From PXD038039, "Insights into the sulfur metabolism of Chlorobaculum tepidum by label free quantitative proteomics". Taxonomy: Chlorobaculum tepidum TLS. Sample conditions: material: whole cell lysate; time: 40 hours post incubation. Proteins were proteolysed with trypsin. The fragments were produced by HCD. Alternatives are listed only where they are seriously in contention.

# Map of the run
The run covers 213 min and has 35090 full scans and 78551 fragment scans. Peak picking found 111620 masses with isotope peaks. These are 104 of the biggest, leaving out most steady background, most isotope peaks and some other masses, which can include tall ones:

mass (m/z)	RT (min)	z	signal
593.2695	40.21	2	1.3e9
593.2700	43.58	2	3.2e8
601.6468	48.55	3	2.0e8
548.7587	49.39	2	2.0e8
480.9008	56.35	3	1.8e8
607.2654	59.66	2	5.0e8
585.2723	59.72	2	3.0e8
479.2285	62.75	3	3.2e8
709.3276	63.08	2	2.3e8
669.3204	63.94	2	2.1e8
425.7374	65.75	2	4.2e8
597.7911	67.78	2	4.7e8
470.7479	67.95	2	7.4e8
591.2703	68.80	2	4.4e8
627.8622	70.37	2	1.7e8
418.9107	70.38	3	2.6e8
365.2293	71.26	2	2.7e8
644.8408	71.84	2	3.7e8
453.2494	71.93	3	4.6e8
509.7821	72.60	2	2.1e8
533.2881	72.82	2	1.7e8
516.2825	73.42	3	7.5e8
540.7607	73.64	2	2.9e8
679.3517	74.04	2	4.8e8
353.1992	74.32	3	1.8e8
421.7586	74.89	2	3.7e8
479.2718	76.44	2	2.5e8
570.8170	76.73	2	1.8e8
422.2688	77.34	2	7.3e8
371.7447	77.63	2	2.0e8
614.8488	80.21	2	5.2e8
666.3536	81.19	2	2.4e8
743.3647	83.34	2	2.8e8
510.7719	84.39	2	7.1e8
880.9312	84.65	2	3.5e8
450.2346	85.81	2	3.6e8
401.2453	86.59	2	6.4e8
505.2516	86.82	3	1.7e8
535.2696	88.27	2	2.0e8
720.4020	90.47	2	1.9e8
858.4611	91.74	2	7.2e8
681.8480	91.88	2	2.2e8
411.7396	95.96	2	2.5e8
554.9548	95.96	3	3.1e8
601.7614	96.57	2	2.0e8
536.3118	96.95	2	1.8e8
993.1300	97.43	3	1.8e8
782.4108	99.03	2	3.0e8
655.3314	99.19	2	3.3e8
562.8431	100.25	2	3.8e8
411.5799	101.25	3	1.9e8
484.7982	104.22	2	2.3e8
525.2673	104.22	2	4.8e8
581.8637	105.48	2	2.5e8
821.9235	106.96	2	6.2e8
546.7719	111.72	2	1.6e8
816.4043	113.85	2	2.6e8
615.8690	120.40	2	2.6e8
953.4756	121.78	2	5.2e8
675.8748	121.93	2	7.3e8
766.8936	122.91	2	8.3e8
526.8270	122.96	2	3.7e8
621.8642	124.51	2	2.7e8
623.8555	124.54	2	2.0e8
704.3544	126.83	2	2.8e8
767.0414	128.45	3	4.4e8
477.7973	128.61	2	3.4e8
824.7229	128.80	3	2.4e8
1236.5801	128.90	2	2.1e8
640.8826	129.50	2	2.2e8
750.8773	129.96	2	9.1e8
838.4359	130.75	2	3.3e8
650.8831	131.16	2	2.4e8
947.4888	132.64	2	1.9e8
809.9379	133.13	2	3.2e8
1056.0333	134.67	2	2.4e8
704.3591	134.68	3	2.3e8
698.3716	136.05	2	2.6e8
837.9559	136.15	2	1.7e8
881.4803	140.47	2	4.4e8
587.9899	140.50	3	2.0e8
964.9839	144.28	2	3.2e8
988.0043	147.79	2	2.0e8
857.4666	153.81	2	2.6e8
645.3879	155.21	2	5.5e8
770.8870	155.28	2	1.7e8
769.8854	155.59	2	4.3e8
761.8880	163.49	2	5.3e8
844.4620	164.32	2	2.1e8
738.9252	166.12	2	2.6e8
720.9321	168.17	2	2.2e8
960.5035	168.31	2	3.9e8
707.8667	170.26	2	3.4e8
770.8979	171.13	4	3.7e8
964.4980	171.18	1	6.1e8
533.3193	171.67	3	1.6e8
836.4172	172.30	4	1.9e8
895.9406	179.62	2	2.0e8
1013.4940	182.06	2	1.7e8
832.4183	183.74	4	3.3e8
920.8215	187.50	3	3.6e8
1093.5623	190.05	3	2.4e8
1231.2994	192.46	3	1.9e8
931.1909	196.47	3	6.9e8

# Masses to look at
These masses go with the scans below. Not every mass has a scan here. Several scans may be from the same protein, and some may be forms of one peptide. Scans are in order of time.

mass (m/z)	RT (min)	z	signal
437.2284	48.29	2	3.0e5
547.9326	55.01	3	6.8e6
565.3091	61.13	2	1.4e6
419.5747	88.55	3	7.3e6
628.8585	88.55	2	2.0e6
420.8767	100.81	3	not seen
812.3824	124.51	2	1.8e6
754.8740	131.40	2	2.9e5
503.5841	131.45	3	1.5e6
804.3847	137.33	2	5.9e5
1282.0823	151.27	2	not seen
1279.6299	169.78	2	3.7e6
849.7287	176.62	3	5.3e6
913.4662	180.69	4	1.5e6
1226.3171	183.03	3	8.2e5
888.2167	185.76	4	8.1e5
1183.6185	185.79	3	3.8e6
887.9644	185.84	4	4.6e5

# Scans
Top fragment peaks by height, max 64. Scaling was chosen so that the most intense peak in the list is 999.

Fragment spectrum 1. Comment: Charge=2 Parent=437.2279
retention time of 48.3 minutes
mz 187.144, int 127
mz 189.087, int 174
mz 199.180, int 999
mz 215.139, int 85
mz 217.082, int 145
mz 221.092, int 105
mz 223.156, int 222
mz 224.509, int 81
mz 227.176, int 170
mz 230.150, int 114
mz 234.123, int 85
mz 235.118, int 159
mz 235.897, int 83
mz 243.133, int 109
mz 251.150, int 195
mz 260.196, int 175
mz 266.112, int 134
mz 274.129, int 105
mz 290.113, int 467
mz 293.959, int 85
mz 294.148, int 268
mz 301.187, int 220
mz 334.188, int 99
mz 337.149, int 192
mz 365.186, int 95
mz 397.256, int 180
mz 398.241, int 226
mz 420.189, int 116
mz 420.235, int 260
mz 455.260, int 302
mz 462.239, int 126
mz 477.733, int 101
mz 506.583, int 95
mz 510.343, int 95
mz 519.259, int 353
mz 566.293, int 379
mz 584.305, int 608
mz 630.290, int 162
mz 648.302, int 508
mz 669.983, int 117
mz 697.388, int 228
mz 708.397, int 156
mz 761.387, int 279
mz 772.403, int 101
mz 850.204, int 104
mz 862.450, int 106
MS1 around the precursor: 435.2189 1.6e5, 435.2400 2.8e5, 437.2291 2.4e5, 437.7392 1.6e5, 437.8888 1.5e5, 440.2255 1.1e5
First choice: TDM[+15.9949]LHIK (confidence 90%)
Protein: Glycogen synthase (glgA, Q8KAY6)
Annotation:
y3	397.256
y2	260.196
a2	189.087
b2	217.082
y6	772.403
y4	510.343
Another precursor seems to contribute: ILEGPAM[+15.9949]K, 2+, precursor 437.74. Ions: b2 227.176, y2 294.148, y3 365.186, y4 462.239, y5 519.259, y6 648.302, y7 761.387

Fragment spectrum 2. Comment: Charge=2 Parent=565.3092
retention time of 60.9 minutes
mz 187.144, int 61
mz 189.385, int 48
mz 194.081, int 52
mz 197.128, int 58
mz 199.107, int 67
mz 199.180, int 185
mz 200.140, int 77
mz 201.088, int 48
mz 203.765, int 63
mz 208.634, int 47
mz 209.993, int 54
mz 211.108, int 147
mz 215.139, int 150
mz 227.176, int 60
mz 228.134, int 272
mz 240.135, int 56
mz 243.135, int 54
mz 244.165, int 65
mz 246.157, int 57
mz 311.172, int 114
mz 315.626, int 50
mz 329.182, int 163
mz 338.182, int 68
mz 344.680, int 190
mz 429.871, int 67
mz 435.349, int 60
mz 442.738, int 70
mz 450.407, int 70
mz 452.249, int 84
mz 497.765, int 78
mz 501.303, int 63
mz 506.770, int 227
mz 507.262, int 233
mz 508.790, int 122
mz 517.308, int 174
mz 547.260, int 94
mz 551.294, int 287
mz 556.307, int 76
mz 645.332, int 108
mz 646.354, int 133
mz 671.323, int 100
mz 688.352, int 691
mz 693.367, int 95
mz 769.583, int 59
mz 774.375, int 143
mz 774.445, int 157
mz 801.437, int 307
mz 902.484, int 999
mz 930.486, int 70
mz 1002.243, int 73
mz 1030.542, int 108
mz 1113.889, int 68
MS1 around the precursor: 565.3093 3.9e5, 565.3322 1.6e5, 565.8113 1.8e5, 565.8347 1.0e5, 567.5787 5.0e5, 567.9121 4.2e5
First choice: VQTIHNVYR (confidence 99%)
Protein: Glycogen synthase (glgA, Q8KAY6)
Annotation:
y7	902.484
y5	688.352
y6	801.437
y4	551.294
b2	228.134
y8-NH3^2+	507.262
y8-H2O^2+	506.770
y5^2+	344.680
b3	329.182
int(TI)	215.139
b2-NH3	211.108
b3-H2O	311.172
y8	1030.542
y5-NH3	671.323
b6	693.367
a2	200.140
precursor-H2O^2+	556.307
y7-H2O^2+	442.738
y2	338.182
int(TI-CO)	187.144
int(TI-H2O)	197.128

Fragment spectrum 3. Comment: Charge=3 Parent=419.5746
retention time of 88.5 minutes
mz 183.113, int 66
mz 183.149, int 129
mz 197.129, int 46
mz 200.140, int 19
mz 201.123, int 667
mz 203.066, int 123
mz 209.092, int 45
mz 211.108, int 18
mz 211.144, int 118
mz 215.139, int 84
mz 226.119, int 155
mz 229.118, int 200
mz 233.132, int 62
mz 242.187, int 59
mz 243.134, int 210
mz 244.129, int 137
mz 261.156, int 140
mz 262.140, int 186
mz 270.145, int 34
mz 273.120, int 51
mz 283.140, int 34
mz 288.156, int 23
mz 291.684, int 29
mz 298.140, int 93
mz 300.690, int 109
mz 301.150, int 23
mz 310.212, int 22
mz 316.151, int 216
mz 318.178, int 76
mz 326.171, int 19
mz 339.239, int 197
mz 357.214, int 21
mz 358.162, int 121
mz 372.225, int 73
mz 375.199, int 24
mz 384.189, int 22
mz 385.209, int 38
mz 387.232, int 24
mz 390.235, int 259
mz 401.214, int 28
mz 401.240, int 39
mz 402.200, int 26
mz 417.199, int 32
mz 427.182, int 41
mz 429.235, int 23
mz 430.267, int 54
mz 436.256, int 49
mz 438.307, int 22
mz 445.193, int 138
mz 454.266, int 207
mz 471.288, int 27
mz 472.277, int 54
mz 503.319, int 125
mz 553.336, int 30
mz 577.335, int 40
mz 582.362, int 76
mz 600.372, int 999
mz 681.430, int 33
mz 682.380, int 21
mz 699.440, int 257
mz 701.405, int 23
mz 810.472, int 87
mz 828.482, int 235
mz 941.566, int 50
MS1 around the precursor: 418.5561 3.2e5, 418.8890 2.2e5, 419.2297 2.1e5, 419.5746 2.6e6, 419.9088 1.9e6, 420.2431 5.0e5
First choice: LSDIEVPLKDK (confidence 99%)
Protein: Glycogen synthase (glgA, Q8KAY6)
Annotation:
y5	600.372
b2	201.123
y3	390.235
y6	699.440
y7	828.482
b3	316.151
int(IE)	243.134
int(PLKD)	454.266
int(DI)	229.118
int(PLK)	339.239
y2	262.140
int(SDIE)	445.193
y2-H2O	244.129
int(PL-CO)	183.149
y4	503.319
int(SD)	203.066
int(DIE)	358.162
int(PL)	211.144
y5^2+	300.690
b3-H2O	298.140
y7-H2O	810.472
int(IE-CO)	215.139
y5-H2O	582.362
y3-H2O	372.225
b2-H2O	183.113
int(LK)	242.187
y8	941.566
int(VP)	197.129
a4	401.240
y6-H2O	681.430
y5-H2O^2+	291.684
y8^2+	471.288
b4	429.235
a3	288.156
int(VPLK)	438.307
int(VPL)	310.212
int(LKD)	357.214
int(EVP)	326.171

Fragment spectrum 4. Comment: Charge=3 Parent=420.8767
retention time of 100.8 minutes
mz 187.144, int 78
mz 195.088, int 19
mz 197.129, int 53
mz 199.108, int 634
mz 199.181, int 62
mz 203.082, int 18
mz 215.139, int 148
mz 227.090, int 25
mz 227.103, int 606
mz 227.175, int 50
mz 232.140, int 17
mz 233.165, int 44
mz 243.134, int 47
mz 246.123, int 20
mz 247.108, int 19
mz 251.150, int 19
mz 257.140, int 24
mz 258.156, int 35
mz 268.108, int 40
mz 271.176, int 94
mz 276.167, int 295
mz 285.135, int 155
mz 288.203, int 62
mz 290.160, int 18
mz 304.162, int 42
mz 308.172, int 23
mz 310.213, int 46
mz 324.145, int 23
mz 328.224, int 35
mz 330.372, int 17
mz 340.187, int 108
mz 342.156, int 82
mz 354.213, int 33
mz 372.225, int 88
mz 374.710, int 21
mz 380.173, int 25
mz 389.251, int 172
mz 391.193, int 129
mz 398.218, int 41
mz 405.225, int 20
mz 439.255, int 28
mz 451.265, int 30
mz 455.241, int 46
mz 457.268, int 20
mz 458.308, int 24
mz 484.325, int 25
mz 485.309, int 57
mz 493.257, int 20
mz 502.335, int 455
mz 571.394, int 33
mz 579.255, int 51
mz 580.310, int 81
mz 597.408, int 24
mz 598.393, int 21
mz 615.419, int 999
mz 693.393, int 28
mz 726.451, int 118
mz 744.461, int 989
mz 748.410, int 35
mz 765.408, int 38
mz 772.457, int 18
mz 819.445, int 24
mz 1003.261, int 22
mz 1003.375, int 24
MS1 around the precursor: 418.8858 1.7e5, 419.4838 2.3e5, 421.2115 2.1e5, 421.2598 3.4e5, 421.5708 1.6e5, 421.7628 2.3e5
First choice: FHGILNGMDTR (confidence 90%)
Protein: Glycogen synthase (glgA, Q8KAY6)
Annotation:
y2	276.167
b2	285.135
y3	391.193
b3	342.156
y5	579.255
b4	455.241
y2-H2O	258.156
a2	257.140
b3-H2O	324.145

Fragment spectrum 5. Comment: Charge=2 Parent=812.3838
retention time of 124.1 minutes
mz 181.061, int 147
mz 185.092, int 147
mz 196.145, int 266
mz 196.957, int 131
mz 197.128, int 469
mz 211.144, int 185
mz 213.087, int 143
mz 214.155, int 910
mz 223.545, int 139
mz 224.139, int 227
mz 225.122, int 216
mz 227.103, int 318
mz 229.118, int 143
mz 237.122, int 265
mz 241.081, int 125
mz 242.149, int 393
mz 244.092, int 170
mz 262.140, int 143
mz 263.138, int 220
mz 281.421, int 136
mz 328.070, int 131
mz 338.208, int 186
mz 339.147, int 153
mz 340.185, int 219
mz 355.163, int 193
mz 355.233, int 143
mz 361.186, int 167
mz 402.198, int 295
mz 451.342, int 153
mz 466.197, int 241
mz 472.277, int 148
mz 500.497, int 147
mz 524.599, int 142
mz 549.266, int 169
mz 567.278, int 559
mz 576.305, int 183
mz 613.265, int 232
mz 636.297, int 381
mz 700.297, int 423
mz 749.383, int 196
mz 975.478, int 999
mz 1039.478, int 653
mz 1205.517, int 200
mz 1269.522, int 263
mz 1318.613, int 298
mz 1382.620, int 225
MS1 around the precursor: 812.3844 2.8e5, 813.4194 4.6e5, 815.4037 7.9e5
First choice: QLLDDPELSFGM[+15.9949]DK (confidence 99%)
Protein: Glycogen synthase (glgA, Q8KAY6)
Annotation:
y9-CH4SO	975.478
a2	214.155
y9	1039.478
b5-H2O	567.278
y6	700.297
b2	242.149
y6-CH4SO	636.297
int(PE)	227.103
y12-CH4SO	1318.613
y4-CH4SO	402.198
y11	1269.522
y4	466.197
y5	613.265
b2-H2O	224.139
y12	1382.620
int(PEL)	340.185
b2-NH3	225.122
y7-CH4SO	749.383
b3-NH3	338.208
y5-CH4SO	549.266
int(DP-CO)	185.092
y2	262.140
int(LD)	229.118
int(DP)	213.087
b3	355.233

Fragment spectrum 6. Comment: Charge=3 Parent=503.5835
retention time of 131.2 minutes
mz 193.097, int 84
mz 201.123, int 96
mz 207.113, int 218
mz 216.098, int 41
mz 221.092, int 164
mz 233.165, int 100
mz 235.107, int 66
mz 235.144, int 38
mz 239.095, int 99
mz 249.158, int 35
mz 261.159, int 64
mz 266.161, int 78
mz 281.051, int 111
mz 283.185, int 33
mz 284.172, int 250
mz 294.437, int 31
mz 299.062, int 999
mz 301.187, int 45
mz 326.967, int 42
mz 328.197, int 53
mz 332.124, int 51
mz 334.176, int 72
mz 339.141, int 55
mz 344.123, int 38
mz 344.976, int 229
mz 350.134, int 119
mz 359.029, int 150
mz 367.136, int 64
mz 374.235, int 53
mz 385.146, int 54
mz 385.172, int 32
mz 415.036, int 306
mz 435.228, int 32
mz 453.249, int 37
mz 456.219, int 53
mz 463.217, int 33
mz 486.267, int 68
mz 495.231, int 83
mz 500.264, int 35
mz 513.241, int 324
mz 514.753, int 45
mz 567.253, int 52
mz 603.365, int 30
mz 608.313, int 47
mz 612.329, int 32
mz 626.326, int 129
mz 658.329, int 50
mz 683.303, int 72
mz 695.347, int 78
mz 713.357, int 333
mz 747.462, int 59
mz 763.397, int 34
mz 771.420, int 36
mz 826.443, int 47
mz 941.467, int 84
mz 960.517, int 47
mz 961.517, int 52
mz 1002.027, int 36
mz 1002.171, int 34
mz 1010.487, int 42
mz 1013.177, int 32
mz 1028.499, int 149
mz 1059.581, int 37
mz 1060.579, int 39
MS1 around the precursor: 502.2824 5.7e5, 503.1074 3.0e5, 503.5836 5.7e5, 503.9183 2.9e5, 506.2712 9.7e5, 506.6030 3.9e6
First choice: YGLFSDISLGGDHK (confidence 99%)
Protein: Glycogen synthase (glgA, Q8KAY6)
Annotation:
y7	713.357
y5	513.241
y2	284.172
b2	221.092
y10	1028.499
y6	626.326
int(FSD)	350.134
a2	193.097
y9	941.467
y5-H2O	495.231
y2-H2O	266.161
y7-H2O	695.347
b6	683.303
b3	334.176
int(GGDH)	367.136
y4	456.219
int(FSD-H2O)	332.124
y8	826.443
y6-H2O	608.313
y10^2+	514.753
y10-H2O	1010.487
int(LFSD)	463.217

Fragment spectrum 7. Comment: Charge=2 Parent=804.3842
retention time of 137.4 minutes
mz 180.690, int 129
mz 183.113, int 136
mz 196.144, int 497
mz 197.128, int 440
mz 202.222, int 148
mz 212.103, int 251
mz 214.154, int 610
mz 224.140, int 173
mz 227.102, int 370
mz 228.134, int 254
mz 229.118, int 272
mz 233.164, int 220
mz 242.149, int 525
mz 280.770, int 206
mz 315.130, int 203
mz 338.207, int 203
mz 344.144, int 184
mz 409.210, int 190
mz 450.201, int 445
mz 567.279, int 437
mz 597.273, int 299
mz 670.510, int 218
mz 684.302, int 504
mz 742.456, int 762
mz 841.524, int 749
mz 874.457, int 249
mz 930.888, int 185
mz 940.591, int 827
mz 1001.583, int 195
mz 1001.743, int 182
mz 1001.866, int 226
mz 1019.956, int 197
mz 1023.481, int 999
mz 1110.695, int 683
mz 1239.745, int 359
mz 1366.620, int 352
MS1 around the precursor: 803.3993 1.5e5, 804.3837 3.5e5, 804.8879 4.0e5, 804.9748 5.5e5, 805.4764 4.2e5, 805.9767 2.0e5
Compared with scan 5, the neutral mass is about 16.00 Da lighter. Recurring here: that scan's b2. Shifted by that mass: that scan's y4 to 450.201, y5 to 597.273, y6 to 684.302, y9 to 1023.481, y12 to 1366.620.
First choice: QLLDDPELSFGMDK (confidence 90%)
Protein: Glycogen synthase (glgA, Q8KAY6)
Annotation:
y9	1023.481
a2	214.154
b2	242.149
y6	684.302
y4	450.201
b5-H2O	567.279
y12	1366.620
y5	597.273
b3-NH3	338.207
int(LDD)	344.144
b2-H2O	224.140

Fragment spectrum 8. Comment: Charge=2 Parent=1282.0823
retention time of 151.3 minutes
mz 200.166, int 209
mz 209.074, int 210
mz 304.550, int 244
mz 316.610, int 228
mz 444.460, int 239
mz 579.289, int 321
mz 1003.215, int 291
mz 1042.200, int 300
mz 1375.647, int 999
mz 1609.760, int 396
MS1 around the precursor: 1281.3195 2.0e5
First choice: VSSLADYM[+15.9949]ASFPQALEEEGFEAR (confidence 60%)
Protein: Glycogen synthase (glgA, Q8KAY6), if the peptide is right
Annotation:
y12	1375.647
y14	1609.760
y5	579.289

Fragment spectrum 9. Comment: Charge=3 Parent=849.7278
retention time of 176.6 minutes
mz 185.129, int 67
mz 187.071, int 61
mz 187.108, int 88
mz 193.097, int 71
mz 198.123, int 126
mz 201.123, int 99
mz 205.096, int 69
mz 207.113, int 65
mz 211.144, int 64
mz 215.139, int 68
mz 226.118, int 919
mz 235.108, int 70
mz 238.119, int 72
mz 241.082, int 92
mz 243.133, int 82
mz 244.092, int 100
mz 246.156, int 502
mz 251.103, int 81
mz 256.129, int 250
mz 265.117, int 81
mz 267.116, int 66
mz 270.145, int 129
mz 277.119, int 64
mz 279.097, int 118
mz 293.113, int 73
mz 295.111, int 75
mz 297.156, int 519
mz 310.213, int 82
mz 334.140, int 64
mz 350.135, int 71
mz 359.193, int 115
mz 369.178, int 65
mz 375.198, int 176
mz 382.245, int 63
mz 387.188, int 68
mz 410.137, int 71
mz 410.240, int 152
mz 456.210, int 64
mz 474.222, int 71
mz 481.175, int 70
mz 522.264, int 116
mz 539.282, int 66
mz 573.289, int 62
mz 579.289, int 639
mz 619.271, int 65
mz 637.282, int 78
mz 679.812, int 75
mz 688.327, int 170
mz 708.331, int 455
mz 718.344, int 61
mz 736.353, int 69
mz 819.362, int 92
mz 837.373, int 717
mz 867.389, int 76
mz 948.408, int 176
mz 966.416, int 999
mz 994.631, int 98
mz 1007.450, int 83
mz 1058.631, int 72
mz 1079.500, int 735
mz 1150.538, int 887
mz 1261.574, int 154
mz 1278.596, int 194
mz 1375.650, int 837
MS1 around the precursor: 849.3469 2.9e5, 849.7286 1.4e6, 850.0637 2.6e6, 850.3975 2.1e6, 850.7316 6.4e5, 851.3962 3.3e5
First choice: VSSLADYMASFPQALEEEGFEAR (confidence 99%)
Protein: Glycogen synthase (glgA, Q8KAY6)
Annotation:
y8	966.416
int(PQ)	226.118
y10	1150.538
y12	1375.650
y9	1079.500
y7	837.373
y5	579.289
int(PQA)	297.156
y2	246.156
y6	708.331
b3-H2O	256.129
y11	1278.596
y3	375.198
y8-H2O	948.408
y12^2+	688.327
y11-NH3	1261.574
int(PQAL)	410.240
int(PQ-CO)	198.123
int(DY)	279.097
y4	522.264
int(SSLA)	359.193
int(SL)	201.123
y7-H2O	819.362
b2	187.108
b10-H2O	1007.450
int(LE)	243.133
int(DY-CO)	251.103
b8	867.389
int(YM)	295.111
y12-NH3^2+	679.812
int(ADY)	350.135
int(DYM)	410.137
int(ADYM)	481.175
int(SF)	235.108
int(GF)	205.096
b7	736.353
int(SLAD)	387.188
int(LE-CO)	215.139
int(LA)	185.129
int(YM-CO)	267.116
int(PQALE)	539.282
int(SF-CO)	207.113
int(EGF)	334.140
int(FE)	277.119
b6	573.289
b7-H2O	718.344
int(AD)	187.071

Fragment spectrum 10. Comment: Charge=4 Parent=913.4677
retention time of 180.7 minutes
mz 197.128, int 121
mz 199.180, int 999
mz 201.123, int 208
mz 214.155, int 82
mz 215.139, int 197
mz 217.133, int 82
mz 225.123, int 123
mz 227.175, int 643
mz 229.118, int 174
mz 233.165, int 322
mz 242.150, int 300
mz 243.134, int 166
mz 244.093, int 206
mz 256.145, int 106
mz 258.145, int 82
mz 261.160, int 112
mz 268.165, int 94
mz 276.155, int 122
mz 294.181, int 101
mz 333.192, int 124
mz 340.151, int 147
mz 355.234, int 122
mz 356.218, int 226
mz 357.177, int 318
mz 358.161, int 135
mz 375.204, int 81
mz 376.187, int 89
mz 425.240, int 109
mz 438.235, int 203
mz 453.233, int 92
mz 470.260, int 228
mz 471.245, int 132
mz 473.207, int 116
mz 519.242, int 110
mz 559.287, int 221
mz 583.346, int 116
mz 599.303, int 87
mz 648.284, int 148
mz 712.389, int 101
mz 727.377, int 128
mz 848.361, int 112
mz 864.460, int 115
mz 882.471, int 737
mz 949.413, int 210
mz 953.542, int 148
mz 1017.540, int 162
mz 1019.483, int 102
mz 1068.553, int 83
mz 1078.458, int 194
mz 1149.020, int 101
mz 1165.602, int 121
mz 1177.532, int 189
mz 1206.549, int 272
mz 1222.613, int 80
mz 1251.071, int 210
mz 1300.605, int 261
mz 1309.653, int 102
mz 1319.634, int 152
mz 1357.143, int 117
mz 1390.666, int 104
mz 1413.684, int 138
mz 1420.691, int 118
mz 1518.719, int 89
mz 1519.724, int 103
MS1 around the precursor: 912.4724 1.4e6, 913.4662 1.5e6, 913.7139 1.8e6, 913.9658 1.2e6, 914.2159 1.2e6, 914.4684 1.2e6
First choice: LLELDIQLIVFGSGDKEFDQALKETAEENEEK (confidence 98%)
Protein: Glycogen synthase (glgA, Q8KAY6)
Annotation:
a2	199.180
b2	227.175
int(DIQ)	357.177
int(IQ)	242.150
y10	1206.549
y23^2+	1300.605
int(LDIQ)	470.260
b3	356.218
y22^2+	1251.071
y8	949.413
int(LD-CO)	201.123
int(DQ)	244.093
int(LE-CO)	215.139
y9	1078.458
y21^2+	1177.532
int(LD)	229.118
int(LE)	243.134
y11	1319.634
y5	648.284
int(ELD-H2O)	340.151
y25^2+	1413.684
int(ELD)	358.161
int(LELD)	471.245
int(LE-H2O)	225.123
y2	276.155
int(IQL)	355.234
y24^2+	1357.143
y7	848.361
y4	519.242
y12	1390.666
y13 iso1	1519.724
y17^2+	1019.483
y20^2+	1149.020
y13	1518.719
y2-H2O	258.145
int(IQ-CO)	214.155

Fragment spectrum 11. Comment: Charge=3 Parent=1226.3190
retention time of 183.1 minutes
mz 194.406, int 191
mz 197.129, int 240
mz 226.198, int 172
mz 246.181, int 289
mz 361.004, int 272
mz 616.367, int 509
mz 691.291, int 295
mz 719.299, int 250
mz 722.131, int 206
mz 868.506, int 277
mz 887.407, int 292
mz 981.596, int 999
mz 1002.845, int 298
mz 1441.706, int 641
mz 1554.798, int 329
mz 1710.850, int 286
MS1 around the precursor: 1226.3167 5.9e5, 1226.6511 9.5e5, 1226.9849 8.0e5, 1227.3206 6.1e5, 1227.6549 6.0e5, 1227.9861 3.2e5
First choice: KVLLEEVGLPFSEETPVVGVIGSFDQYQGAEIVK (confidence 60%)
Protein: Glycogen synthase (glgA, Q8KAY6), if the peptide is right
Annotation:
b9	981.596
y13	1441.706
y6	616.367
y14	1554.798
int(PFSEET)	691.291
y2	246.181
y16	1710.850
b8	868.506
int(PV)	197.129

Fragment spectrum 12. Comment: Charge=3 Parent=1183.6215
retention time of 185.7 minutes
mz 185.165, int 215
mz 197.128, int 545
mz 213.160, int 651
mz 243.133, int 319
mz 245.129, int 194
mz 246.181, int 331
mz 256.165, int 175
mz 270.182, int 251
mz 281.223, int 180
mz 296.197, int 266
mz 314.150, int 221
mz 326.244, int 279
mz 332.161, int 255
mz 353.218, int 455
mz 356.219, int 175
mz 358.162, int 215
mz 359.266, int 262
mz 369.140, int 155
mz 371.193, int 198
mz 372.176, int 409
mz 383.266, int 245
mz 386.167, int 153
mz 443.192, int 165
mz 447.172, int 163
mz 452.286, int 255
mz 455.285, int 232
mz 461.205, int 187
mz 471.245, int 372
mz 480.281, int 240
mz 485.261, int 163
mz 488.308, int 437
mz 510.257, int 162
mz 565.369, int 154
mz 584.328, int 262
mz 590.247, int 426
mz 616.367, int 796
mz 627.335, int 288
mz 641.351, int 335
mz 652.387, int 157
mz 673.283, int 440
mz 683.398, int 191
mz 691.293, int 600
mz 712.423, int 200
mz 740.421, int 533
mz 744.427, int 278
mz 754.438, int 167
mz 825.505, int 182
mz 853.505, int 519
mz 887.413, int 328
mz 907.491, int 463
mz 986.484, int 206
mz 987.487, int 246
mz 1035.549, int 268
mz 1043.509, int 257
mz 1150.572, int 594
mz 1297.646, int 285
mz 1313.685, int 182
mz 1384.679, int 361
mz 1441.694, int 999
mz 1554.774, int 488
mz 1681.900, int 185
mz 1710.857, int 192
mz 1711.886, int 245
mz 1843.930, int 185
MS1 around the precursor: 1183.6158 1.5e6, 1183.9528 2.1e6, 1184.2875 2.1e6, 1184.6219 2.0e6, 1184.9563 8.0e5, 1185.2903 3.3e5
First choice: VLLEEVGLPFSEETPVVGVIGSFDQYQGAEIVK (confidence 99%)
Protein: Glycogen synthase (glgA, Q8KAY6)
Annotation:
y13	1441.694
y6	616.367
b2	213.160
int(PFSEET)	691.293
y10	1150.572
int(PV)	197.128
b7	740.421
b8	853.505
y14	1554.774
y8	907.491
int(PVVG)	353.218
y4	488.308
int(PFSEE)	590.247
int(LEE)	372.176
int(LEEV)	471.245
y12	1384.679
y2	246.181
int(LE)	243.133
y11	1297.646
b3	326.244
y7	744.427
y9	1035.549
int(PVV)	296.197
b5	584.328
y3	359.266
int(PFS)	332.161
int(PVVGV)	452.286
int(VGL)	270.182
b4	455.285
int(PFS-H2O)	314.150
int(EEV)	358.162
a2	185.165
a7	712.423
int(GAEI)	371.193
int(PF)	245.129
y16	1710.857
b6	683.398
int(PFSE)	461.205
a8	825.505
b12	1313.685
int(LLE)	356.219
int(VVG)	256.165
int(SEET)	447.172
int(LLEE)	485.261
int(PVVGVI)	565.369
int(QGAE)	386.167

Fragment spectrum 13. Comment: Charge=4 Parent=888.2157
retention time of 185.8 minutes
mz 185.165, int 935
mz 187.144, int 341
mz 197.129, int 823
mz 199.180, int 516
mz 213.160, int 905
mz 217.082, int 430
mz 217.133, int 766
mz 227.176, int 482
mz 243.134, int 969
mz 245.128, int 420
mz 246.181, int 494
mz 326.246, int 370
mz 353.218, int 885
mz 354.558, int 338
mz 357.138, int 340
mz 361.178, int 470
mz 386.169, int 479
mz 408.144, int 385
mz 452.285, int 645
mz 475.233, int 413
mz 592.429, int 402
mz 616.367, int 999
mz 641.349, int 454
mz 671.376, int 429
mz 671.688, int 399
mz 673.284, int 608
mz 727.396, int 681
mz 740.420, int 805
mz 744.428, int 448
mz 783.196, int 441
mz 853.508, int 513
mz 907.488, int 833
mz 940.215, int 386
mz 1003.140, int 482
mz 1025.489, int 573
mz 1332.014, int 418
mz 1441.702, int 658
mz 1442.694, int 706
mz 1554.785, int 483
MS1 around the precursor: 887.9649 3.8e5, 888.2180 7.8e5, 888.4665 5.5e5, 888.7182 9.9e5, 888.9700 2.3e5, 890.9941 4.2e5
First choice: VLLEEVGLPFSEETPVVGVIGSFDQYQGAEIVK isolated at M+1 (confidence 90%)
Protein: Glycogen synthase (glgA, Q8KAY6)
Annotation:
y6	616.367
a2	185.165
b2	213.160
int(PVVG)	353.218
y8	907.488
b7	740.420
y13 iso1	1442.694
y7-NH3	727.396
y13	1441.702
int(PVVGV)	452.285
b8	853.508
y2	246.181
y14	1554.785
int(QGAE)	386.169
y7	744.428
b3	326.246

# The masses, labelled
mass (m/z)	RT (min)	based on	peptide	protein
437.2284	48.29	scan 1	TDM[+15.9949]LHIK	glgA
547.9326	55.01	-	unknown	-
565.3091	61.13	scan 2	VQTIHNVYR	glgA
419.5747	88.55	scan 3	LSDIEVPLKDK	glgA
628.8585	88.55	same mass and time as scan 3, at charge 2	LSDIEVPLKDK	glgA
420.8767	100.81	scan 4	FHGILNGMDTR	glgA
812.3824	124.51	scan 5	QLLDDPELSFGM[+15.9949]DK	glgA
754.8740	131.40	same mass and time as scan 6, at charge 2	YGLFSDISLGGDHK	glgA
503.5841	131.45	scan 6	YGLFSDISLGGDHK	glgA
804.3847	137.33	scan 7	QLLDDPELSFGMDK	glgA
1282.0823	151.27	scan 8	VSSLADYM[+15.9949]ASFPQALEEEGFEAR (uncertain)	glgA, if the peptide is right
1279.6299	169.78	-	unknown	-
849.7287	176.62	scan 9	VSSLADYMASFPQALEEEGFEAR	glgA
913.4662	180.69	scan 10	LLELDIQLIVFGSGDKEFDQALKETAEENEEK	glgA
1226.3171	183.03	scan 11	KVLLEEVGLPFSEETPVVGVIGSFDQYQGAEIVK (uncertain)	glgA, if the peptide is right
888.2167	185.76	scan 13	VLLEEVGLPFSEETPVVGVIGSFDQYQGAEIVK isolated at M+1	glgA
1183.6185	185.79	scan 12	VLLEEVGLPFSEETPVVGVIGSFDQYQGAEIVK	glgA
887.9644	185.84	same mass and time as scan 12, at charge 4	VLLEEVGLPFSEETPVVGVIGSFDQYQGAEIVK	glgA

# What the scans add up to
- Scans 1, 2, 3, 4, 5, 6, 7, 9, 10, 12 and 13: 9 peptides of Glycogen synthase (glgA, Q8KAY6). These scans cover residues 21-43, 65-82, 105-118, 175-183, 234-247, 256-266, 294-326 and 332-363 of its 488 residues. Scans 8 and 11 may belong here too.